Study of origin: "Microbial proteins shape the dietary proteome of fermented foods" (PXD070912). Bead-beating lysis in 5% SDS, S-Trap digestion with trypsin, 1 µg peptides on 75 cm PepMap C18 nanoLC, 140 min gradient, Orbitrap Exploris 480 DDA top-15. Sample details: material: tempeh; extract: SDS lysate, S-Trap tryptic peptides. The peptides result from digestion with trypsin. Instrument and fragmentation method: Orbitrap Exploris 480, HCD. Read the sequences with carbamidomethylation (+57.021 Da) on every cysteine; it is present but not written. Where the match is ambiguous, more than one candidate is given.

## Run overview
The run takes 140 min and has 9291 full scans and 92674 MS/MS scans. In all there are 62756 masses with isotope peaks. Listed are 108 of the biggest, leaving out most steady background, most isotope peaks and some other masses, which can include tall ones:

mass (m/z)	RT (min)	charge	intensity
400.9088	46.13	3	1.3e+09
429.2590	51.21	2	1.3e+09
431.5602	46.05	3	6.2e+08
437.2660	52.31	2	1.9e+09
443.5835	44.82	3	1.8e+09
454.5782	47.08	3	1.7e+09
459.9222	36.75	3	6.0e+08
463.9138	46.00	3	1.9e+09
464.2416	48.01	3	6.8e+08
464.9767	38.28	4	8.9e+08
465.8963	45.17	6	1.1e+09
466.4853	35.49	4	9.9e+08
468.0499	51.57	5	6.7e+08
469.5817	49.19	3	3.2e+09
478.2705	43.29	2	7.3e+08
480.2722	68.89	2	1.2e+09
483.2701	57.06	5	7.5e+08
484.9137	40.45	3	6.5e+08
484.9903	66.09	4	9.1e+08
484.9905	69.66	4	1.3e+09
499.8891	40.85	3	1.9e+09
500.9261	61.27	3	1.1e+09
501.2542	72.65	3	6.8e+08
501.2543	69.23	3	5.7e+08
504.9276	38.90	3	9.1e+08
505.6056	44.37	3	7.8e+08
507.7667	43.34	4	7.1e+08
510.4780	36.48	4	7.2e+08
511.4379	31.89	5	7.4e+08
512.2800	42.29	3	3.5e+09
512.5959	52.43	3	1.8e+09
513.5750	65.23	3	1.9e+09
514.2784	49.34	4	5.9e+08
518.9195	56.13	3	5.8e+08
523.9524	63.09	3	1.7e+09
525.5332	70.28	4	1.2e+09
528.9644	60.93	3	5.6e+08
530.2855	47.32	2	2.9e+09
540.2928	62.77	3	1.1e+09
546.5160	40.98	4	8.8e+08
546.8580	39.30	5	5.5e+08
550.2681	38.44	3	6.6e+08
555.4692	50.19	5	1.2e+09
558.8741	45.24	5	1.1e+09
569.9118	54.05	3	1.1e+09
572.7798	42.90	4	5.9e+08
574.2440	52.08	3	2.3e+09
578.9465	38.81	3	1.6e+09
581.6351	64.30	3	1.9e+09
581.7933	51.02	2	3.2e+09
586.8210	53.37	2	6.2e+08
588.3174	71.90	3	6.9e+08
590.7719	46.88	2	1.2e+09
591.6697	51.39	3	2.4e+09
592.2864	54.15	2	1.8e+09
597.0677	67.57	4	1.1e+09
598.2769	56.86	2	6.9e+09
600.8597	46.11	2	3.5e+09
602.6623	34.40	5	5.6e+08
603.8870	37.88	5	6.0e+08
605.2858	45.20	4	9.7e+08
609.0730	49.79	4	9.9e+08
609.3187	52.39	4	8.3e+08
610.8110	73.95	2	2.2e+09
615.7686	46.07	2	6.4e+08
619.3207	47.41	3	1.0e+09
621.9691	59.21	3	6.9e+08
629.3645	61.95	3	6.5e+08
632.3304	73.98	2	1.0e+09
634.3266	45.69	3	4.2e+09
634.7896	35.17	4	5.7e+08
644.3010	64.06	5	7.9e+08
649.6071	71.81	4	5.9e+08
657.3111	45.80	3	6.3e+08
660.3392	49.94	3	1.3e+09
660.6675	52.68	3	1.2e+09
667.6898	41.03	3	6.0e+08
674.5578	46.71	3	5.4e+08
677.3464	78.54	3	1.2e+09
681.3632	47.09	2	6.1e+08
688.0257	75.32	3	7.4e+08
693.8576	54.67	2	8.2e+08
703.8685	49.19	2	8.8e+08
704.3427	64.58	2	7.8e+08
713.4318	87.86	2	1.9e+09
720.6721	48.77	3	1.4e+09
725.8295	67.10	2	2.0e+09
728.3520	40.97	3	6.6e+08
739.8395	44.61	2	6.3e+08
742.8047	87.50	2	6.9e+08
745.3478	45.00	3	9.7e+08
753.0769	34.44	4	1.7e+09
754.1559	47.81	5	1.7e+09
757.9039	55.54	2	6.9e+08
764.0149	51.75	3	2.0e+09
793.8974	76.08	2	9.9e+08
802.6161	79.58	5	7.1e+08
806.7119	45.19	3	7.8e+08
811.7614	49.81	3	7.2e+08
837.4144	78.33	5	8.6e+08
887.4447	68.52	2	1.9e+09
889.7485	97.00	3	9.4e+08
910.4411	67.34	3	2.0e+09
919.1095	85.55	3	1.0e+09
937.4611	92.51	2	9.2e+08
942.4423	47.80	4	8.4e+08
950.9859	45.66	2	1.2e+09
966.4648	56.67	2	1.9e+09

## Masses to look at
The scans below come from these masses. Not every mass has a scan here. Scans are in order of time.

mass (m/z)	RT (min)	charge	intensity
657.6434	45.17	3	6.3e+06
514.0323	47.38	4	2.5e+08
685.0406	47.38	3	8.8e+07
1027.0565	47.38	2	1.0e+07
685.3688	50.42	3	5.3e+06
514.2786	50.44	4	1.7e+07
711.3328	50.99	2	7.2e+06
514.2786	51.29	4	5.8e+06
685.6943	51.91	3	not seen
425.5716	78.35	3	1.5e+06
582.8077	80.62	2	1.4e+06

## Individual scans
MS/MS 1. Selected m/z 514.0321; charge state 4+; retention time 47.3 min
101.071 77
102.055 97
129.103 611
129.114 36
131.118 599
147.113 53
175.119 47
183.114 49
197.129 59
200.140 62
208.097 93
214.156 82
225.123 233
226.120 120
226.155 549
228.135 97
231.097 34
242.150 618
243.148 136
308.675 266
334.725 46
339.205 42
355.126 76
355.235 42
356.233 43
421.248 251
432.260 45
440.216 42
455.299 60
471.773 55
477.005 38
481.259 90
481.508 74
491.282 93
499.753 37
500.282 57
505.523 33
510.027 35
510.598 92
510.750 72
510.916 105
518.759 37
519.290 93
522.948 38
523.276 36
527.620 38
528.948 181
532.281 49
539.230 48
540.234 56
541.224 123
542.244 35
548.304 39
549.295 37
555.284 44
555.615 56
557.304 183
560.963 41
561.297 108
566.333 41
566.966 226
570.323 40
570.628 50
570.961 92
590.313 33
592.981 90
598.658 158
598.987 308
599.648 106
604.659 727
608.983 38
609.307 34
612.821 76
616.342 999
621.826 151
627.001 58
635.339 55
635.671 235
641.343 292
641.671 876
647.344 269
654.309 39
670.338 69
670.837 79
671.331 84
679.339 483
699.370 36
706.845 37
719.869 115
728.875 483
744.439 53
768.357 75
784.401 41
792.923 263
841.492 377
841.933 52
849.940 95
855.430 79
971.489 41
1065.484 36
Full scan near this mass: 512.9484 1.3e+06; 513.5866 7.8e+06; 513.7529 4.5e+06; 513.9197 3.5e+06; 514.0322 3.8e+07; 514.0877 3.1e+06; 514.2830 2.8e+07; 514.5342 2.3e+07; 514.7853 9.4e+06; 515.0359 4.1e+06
ID: LQLNKVDENGTPKPSSLGR - 0.99
Peaks accounted for:
m/z 101.071: imm Q
m/z 102.055: imm E
m/z 129.114: imm R
m/z 175.119: y1
m/z 200.140: int. LN-CO
m/z 214.156: a2
m/z 225.123: b2-NH3
m/z 226.155: int. PK
m/z 228.135: int. LN
m/z 242.150: b2
m/z 243.148: int. NK
m/z 308.675: y6 2+
m/z 355.235: b3
m/z 356.233: int. LNK
m/z 421.248: y8 2+
m/z 432.260: y4
m/z 455.299: int. LNKV
m/z 471.773: y9 2+
m/z 491.282: y10-H2O 2+
m/z 500.282: y10 2+
m/z 519.290: y5
m/z 528.948: y15 3+
m/z 548.304: y11-H2O 2+
m/z 557.304: y11 2+
m/z 566.966: y16 3+
m/z 604.659: y17 3+
m/z 612.821: y12-H2O 2+
m/z 616.342: y6
m/z 621.826: y12 2+
m/z 627.001: b18 3+
m/z 647.344: y18 3+
m/z 670.338: y13-H2O 2+
m/z 670.837: y13-H2O 2+ isotope
m/z 679.339: y13 2+
m/z 719.869: y14-H2O 2+
m/z 728.875: y14 2+
m/z 744.439: y7
m/z 784.401: y15-NH3 2+
m/z 792.923: y15 2+
m/z 841.492: y8
m/z 849.940: y16 2+

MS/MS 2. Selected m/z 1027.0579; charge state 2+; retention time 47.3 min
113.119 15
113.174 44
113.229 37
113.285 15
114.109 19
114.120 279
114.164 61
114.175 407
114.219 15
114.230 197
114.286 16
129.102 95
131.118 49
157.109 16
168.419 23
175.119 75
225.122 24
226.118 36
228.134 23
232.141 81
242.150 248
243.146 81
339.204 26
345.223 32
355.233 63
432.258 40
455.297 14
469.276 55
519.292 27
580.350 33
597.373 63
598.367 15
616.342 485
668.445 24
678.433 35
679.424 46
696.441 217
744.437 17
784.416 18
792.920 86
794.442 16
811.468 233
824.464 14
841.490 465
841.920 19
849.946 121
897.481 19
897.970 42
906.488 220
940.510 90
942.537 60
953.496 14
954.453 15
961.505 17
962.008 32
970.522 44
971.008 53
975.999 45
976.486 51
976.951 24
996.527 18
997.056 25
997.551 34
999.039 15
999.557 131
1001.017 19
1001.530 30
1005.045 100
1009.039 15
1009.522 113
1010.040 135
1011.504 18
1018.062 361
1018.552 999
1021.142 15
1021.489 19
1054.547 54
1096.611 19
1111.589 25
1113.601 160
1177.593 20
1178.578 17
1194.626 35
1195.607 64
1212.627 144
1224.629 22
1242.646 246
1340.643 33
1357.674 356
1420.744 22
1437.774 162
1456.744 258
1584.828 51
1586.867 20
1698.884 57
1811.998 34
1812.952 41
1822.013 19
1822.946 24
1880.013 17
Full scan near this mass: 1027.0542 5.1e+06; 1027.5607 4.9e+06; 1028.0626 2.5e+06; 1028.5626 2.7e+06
The same neutral mass as scan 1, at another charge and at about the same time. Recurring here: scan 1's y1, y4, y5, y6, y7, y8, y15 2+ and y16 2+.
ID: LQLNKVDENGTPKPSSLGR - 0.99
Peaks accounted for:
m/z 157.109: y1-H2O
m/z 175.119: y1
m/z 225.122: b2-NH3
m/z 228.134: int. LN
m/z 232.141: y2
m/z 242.150: b2
m/z 243.146: int. NK
m/z 345.223: y3
m/z 355.233: b3
m/z 432.258: y4
m/z 455.297: int. LNKV
m/z 469.276: b4
m/z 519.292: y5
m/z 580.350: b5-NH3
m/z 597.373: b5
m/z 616.342: y6
m/z 668.445: a6
m/z 678.433: b6-H2O
m/z 679.424: b6-NH3
m/z 696.441: b6
m/z 744.437: y7
m/z 784.416: y15-NH3 2+
m/z 792.920: y15 2+
m/z 794.442: b7-NH3
m/z 811.468: b7
m/z 824.464: y8-NH3
m/z 841.490: y8
m/z 849.946: y16 2+
m/z 897.481: y17-H2O 2+
m/z 897.970: y17-NH3 2+
m/z 906.488: y17 2+
m/z 940.510: b8
m/z 942.537: y9
m/z 961.505: y18-H2O 2+
m/z 962.008: y18-NH3 2+
m/z 970.522: y18 2+
m/z 999.557: y10
m/z 1018.062: parent-H2O 2+
m/z 1018.552: parent-NH3 2+
m/z 1054.547: b9
m/z 1111.589: b10
m/z 1113.601: y11
m/z 1194.626: b11-H2O
m/z 1195.607: b11-NH3
m/z 1212.627: b11
m/z 1224.629: y12-H2O
m/z 1242.646: y12
m/z 1340.643: y13-NH3
m/z 1357.674: y13
m/z 1420.744: b13-NH3
m/z 1437.774: b13
m/z 1456.744: y14
m/z 1584.828: y15
m/z 1698.884: y16

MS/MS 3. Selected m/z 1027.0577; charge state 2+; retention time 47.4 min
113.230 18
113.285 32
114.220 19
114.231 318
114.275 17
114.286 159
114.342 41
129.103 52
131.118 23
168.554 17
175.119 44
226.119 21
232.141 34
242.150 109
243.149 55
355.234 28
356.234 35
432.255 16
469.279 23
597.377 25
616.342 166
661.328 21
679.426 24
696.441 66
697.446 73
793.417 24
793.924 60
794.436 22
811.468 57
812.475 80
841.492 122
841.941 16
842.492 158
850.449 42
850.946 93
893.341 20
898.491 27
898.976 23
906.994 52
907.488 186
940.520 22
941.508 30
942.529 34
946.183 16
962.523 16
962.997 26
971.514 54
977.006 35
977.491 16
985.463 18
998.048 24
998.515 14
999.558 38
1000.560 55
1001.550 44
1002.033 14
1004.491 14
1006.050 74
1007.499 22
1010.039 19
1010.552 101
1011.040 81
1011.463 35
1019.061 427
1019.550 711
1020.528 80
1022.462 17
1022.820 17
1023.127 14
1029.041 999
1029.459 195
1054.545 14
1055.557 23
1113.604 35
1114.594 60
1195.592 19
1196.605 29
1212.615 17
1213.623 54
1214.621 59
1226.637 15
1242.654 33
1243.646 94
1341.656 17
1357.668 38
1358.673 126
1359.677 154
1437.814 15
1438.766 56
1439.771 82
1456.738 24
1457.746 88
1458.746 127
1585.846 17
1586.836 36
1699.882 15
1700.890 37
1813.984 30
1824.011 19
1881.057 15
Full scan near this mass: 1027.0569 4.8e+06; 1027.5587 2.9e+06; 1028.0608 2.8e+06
Same precursor as scan 2 and at about the same time. Recurring here: that scan's y6, y8, y9, y10, y11, y12, y13 and y14.
ID: LQLNKVDENGTPKPSSLGR - 0.90
Peaks accounted for:
m/z 175.119: y1
m/z 232.141: y2
m/z 242.150: b2
m/z 355.234: b3
m/z 432.255: y4
m/z 469.279: b4
m/z 597.377: b5
m/z 616.342: y6
m/z 696.441: b6
m/z 794.436: b7-NH3
m/z 811.468: b7
m/z 841.492: y8
m/z 940.520: b8
m/z 942.529: y9
m/z 999.558: y10
m/z 1054.545: b9
m/z 1113.604: y11
m/z 1195.592: b11-NH3
m/z 1212.615: b11
m/z 1242.654: y12
m/z 1357.668: y13
m/z 1456.738: y14

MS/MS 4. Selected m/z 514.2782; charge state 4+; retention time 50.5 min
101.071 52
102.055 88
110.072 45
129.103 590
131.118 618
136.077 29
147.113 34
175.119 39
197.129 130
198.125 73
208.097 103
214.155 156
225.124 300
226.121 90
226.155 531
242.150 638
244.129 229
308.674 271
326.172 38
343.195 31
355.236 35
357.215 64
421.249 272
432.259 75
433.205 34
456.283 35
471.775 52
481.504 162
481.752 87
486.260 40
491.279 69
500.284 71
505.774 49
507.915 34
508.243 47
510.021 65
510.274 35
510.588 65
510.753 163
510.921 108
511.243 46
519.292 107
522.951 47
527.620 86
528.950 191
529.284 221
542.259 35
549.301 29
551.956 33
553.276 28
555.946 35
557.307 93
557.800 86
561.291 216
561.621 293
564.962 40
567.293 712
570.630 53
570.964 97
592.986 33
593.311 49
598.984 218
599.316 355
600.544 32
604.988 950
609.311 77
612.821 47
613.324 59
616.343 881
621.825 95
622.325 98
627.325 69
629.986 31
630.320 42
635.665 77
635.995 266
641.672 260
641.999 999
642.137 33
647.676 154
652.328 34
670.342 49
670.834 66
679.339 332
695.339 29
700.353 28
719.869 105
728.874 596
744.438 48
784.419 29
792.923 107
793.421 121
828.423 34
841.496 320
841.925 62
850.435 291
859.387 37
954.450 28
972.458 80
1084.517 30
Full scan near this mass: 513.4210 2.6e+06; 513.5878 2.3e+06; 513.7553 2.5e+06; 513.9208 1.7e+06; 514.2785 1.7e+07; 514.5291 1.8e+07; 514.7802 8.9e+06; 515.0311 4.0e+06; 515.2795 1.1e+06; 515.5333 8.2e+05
Relative to scan 2, this peptide measures about 0.98 Da heavier. The peaks in common include that scan's b3, y1, y4, y5, y6, y7, y8 and y15 2+. Shifted by that mass, divided by the ion's charge: scan 2's y16 2+ to 850.435.
ID: LQLN(deam)KVDENGTPKPSSLGR - 0.95
Peaks accounted for:
m/z 101.071: imm Q
m/z 102.055: imm E
m/z 175.119: y1
m/z 214.155: a2
m/z 225.124: b2-NH3
m/z 226.155: int. PK
m/z 242.150: b2
m/z 244.129: int. N(deam)K
m/z 308.674: y6 2+
m/z 355.236: b3
m/z 357.215: int. LN(deam)K
m/z 421.249: y8 2+
m/z 432.259: y4
m/z 456.283: int. LN(deam)KV
m/z 471.775: y9 2+
m/z 491.279: y10-H2O 2+
m/z 500.284: y10 2+
m/z 510.021: parent-NH3 4+
m/z 510.274: parent-NH3 4+ isotope
m/z 519.292: y5
m/z 528.950: y15 3+
m/z 529.284: y15 3+ isotope
m/z 557.307: y11 2+
m/z 567.293: y16 3+
m/z 570.630: b16 3+
m/z 570.964: b16 3+ isotope
m/z 599.316: y6-NH3
m/z 604.988: y17 3+
m/z 612.821: y12-H2O 2+
m/z 613.324: y12-H2O 2+ isotope
m/z 616.343: y6
m/z 621.825: y12 2+
m/z 622.325: y12 2+ isotope
m/z 627.325: b18 3+
m/z 647.676: y18 3+
m/z 670.342: y13-H2O 2+
m/z 670.834: y13-NH3 2+
m/z 679.339: y13 2+
m/z 728.874: y14 2+
m/z 744.438: y7
m/z 792.923: y15 2+
m/z 793.421: y15 2+ isotope
m/z 841.496: y8
m/z 841.925: y16-NH3 2+
m/z 850.435: y16 2+

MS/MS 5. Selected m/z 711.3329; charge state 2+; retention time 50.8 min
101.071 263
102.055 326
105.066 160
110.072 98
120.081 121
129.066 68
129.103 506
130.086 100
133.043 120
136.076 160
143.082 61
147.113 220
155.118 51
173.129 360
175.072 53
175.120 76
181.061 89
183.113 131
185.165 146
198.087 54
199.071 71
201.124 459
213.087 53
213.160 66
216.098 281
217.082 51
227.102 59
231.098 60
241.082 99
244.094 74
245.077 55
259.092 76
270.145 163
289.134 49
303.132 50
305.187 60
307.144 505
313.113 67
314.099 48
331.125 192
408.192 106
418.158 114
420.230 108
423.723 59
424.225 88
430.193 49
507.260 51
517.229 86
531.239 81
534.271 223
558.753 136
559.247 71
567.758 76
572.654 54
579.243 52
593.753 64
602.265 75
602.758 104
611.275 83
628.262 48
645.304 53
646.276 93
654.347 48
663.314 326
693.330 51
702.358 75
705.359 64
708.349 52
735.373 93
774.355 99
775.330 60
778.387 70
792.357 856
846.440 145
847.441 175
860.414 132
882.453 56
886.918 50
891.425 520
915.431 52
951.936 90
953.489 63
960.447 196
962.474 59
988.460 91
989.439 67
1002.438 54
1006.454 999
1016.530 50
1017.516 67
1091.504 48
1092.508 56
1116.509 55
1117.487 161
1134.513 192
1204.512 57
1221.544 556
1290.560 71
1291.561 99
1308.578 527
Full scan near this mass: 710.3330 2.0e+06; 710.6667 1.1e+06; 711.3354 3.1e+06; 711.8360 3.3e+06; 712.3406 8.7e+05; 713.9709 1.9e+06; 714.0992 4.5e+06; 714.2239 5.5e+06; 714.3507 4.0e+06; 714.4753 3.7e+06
ID: ISSQDVEENICK - 0.99
Peaks accounted for:
m/z 101.071: imm Q
m/z 102.055: imm E
m/z 129.103: y1-H2O
m/z 130.086: y1-NH3
m/z 133.043: imm C(cam)
m/z 147.113: y1
m/z 173.129: a2
m/z 175.072: int. SS
m/z 183.113: b2-H2O
m/z 198.087: int. SQ-H2O
m/z 201.124: b2
m/z 216.098: int. SQ
m/z 231.098: int. EE-CO
m/z 241.082: int. EE-H2O
m/z 244.094: int. QD
m/z 259.092: int. EE
m/z 270.145: b3-H2O
m/z 289.134: y2-H2O
m/z 303.132: int. SSQ
m/z 307.144: y2
m/z 313.113: int. SQD-H2O
m/z 331.125: int. SQD
m/z 418.158: int. SSQD
m/z 420.230: y3
m/z 430.193: int. SQDV
m/z 531.239: b5
m/z 534.271: y4
m/z 558.753: y9-H2O 2+
m/z 559.247: y9-NH3 2+
m/z 567.758: y9 2+
m/z 602.265: y10-H2O 2+
m/z 602.758: y10-NH3 2+
m/z 611.275: y10 2+
m/z 645.304: y5-H2O
m/z 663.314: y5
m/z 775.330: y6-NH3
m/z 792.357: y6
m/z 891.425: y7
m/z 1002.438: b9
m/z 1006.454: y8
m/z 1116.509: y9-H2O
m/z 1117.487: y9-NH3
m/z 1134.513: y9
m/z 1204.512: y10-NH3
m/z 1221.544: y10
m/z 1290.560: y11-H2O
m/z 1291.561: y11-NH3
m/z 1308.578: y11

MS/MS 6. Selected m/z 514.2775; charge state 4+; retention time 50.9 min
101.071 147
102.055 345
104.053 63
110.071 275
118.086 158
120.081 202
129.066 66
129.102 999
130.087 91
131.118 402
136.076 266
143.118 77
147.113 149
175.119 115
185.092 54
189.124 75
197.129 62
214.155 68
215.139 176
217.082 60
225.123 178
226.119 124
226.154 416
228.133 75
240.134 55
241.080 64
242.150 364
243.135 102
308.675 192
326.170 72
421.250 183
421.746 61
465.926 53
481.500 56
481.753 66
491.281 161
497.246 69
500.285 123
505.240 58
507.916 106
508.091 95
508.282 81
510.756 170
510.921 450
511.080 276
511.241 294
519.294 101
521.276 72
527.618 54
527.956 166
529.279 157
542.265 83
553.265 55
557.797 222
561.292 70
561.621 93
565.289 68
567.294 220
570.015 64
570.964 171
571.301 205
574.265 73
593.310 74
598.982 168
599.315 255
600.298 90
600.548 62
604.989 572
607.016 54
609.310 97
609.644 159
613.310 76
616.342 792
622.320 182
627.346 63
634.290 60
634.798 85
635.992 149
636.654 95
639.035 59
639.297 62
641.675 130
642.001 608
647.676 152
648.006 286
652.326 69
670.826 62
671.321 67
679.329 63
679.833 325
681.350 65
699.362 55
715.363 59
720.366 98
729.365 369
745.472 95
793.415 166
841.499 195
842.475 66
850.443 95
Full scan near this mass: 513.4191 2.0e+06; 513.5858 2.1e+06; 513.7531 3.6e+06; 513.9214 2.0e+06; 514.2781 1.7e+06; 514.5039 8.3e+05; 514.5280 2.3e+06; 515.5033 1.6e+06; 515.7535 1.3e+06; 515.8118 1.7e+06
The same precursor as scan 4 and at about the same time. A modification may sit on another residue here, which would move the fragments between the two sites. The peaks in common include that scan's y6 2+, y8, y8 2+, y10 2+, y16 2+, y16 3+, y17 3+ and y18 3+.
ID: LQLNKVDEN(deam)GTPKPSSLGR - 0.99
Peaks accounted for:
m/z 101.071: imm Q
m/z 102.055: imm E
m/z 175.119: y1
m/z 214.155: a2
m/z 225.123: b2-NH3
m/z 242.150: b2
m/z 308.675: y6 2+
m/z 421.250: y8 2+
m/z 491.281: y10-H2O 2+
m/z 500.285: y10 2+
m/z 519.294: y5
m/z 529.279: y15 3+
m/z 557.797: y11 2+
m/z 567.294: y16 3+
m/z 599.315: y6-NH3
m/z 604.989: y17 3+
m/z 613.310: y12-H2O 2+
m/z 616.342: y6
m/z 622.320: y12 2+
m/z 647.676: y18 3+
m/z 648.006: y18 3+ isotope
m/z 670.826: y13-H2O 2+
m/z 671.321: y13-NH3 2+
m/z 679.833: y13 2+
m/z 720.366: y14-H2O 2+
m/z 729.365: y14 2+
m/z 793.415: y15 2+
m/z 841.499: y8
m/z 850.443: y16 2+

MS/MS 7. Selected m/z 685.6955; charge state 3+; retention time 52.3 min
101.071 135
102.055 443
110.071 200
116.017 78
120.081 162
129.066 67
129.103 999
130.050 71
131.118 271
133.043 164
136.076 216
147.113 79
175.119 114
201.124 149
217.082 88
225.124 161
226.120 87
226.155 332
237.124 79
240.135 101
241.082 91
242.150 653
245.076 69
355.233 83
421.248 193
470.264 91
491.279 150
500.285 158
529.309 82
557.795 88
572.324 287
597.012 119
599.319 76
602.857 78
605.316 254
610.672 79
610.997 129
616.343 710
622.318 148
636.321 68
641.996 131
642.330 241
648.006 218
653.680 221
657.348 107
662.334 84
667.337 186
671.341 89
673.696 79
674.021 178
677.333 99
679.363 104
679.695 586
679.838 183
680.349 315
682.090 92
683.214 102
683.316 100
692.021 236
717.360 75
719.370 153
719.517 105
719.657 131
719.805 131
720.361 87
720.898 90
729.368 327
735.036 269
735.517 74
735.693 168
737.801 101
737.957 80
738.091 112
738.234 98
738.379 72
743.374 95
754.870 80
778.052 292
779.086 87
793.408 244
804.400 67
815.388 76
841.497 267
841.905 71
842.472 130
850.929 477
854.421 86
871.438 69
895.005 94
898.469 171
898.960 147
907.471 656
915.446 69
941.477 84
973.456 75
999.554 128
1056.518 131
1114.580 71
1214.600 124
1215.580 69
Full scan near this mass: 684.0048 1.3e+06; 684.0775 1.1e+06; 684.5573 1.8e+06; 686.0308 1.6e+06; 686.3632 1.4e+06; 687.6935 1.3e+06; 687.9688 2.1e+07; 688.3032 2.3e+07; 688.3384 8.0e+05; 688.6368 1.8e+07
Compared with scan 4, this peptide measures about 0.98 Da heavier. Shared peaks include that scan's b2, b3, y1, y6, y8, y8 2+ and y10 2+. Shifted by that mass, divided by the ion's charge: that scan's y11 2+ to 557.795, y12 2+ to 622.318, y13 2+ to 679.838, y14 2+ to 729.368, y15 2+ to 793.408.
ID: LQLN(deam)KVDEN(deam)GTPKPSSLGR - 0.99
Peaks accounted for:
m/z 101.071: imm Q
m/z 102.055: imm E
m/z 175.119: y1
m/z 225.124: b2-NH3
m/z 242.150: b2
m/z 355.233: b3
m/z 421.248: y8 2+
m/z 470.264: b4
m/z 491.279: y10-H2O 2+
m/z 500.285: y10 2+
m/z 557.795: y11 2+
m/z 599.319: y6-NH3
m/z 605.316: y17 3+
m/z 616.343: y6
m/z 622.318: y12 2+
m/z 648.006: y18 3+
m/z 679.695: parent-H2O 3+
m/z 679.838: y13 2+
m/z 720.361: b13 2+
m/z 729.368: y14 2+
m/z 793.408: y15 2+
m/z 841.497: y8
m/z 841.905: y16-H2O 2+
m/z 850.929: y16 2+
m/z 898.469: y17-H2O 2+
m/z 898.960: y17-NH3 2+
m/z 907.471: y17 2+
m/z 941.477: b8
m/z 999.554: y10
m/z 1056.518: b9
m/z 1114.580: y11
m/z 1214.600: b11

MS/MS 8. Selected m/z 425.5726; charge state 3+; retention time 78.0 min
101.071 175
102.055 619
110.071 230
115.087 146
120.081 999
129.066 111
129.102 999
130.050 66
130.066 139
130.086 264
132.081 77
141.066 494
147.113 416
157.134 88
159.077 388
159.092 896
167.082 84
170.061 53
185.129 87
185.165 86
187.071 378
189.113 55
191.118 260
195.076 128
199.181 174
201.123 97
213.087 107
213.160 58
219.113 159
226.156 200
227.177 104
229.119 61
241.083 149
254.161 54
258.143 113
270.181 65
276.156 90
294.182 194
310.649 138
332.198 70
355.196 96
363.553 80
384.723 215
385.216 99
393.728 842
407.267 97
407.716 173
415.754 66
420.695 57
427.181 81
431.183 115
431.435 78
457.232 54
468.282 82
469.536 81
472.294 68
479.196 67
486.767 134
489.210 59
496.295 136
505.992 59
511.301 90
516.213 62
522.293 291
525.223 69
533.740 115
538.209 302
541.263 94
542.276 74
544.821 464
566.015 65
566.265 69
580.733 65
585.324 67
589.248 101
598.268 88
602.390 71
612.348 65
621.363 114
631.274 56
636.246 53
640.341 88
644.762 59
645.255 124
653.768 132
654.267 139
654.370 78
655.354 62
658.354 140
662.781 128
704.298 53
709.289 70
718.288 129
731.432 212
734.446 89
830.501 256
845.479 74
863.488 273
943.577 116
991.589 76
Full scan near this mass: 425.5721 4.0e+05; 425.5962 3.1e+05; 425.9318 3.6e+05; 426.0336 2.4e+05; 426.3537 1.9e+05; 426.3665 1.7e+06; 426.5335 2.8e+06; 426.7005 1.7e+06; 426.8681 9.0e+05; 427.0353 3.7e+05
ID: ADPKEIVDLFK - 0.99
Peaks accounted for:
m/z 102.055: imm E
m/z 120.081: imm F
m/z 129.102: y1-H2O
m/z 130.086: y1-NH3
m/z 147.113: y1
m/z 159.077: a2
m/z 187.071: b2
m/z 294.182: y2
m/z 355.196: int. PKE
m/z 363.553: y9 3+
m/z 407.267: y3
m/z 457.232: int. EIVD
m/z 468.282: int. PKEI
m/z 496.295: y8 2+
m/z 522.293: y4
m/z 541.263: b5
m/z 544.821: y9 2+
m/z 621.363: y5
m/z 734.446: y6
m/z 845.479: y7-H2O
m/z 863.488: y7
m/z 991.589: y8
Likely co-fragmented peptide: FALLVEDLKVK (3+, m/z 425.60): b2 219.113, b3 332.198, y5 602.390, y6 731.432, y7 830.501

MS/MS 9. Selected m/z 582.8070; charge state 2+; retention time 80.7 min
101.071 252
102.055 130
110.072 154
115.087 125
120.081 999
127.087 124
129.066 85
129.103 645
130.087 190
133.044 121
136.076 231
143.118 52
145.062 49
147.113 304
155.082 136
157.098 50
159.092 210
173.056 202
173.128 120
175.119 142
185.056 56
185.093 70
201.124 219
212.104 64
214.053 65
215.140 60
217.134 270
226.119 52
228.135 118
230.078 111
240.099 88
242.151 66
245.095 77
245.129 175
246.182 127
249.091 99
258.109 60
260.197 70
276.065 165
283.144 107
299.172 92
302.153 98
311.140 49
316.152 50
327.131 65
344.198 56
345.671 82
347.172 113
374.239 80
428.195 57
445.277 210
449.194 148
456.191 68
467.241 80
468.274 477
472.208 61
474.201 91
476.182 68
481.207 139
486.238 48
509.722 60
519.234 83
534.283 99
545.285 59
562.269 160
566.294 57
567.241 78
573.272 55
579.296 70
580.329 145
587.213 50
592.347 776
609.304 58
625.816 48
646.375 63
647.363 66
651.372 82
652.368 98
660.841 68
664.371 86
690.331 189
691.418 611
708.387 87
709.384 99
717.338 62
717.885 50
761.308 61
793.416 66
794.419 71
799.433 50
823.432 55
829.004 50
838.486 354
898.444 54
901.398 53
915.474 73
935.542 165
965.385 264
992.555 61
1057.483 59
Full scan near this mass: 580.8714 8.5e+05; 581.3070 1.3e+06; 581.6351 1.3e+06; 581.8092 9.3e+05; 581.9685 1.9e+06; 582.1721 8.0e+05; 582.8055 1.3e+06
ID: DGGPFVFAQVK - 0.99
Peaks accounted for:
m/z 101.071: imm Q
m/z 120.081: imm F
m/z 129.103: y1-H2O
m/z 130.087: y1-NH3
m/z 145.062: a2
m/z 147.113: y1
m/z 173.056: b2
m/z 212.104: int. GGP
m/z 230.078: b3
m/z 246.182: y2
m/z 299.172: int. AQV
m/z 302.153: int. GPF
m/z 327.131: b4
m/z 344.198: int. PFV
m/z 347.172: int. FAQ
m/z 374.239: y3
m/z 445.277: y4
m/z 456.191: b5-H2O
m/z 468.274: y8 2+
m/z 474.201: b5
m/z 573.272: b6
m/z 592.347: y5
m/z 691.418: y6
m/z 838.486: y7
m/z 935.542: y8
m/z 992.555: y9
Likely co-fragmented peptide: RFYLAGNQEQEFLK (3+, m/z 581.63): y2 260.197, b3 467.241, b4 580.329, y5 664.371, b6 708.387, y6 793.416

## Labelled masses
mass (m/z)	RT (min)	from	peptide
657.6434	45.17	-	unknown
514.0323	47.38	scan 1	LQLNKVDENGTPKPSSLGR
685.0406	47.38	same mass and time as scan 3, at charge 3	LQLNKVDENGTPKPSSLGR
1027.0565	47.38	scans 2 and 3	LQLNKVDENGTPKPSSLGR
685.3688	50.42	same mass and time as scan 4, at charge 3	LQLN(deam)KVDENGTPKPSSLGR
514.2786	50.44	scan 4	LQLN(deam)KVDENGTPKPSSLGR
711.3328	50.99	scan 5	ISSQDVEENICK
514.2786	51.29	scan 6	LQLNKVDEN(deam)GTPKPSSLGR
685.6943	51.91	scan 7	LQLN(deam)KVDEN(deam)GTPKPSSLGR
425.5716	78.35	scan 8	ADPKEIVDLFK
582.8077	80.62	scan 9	DGGPFVFAQVK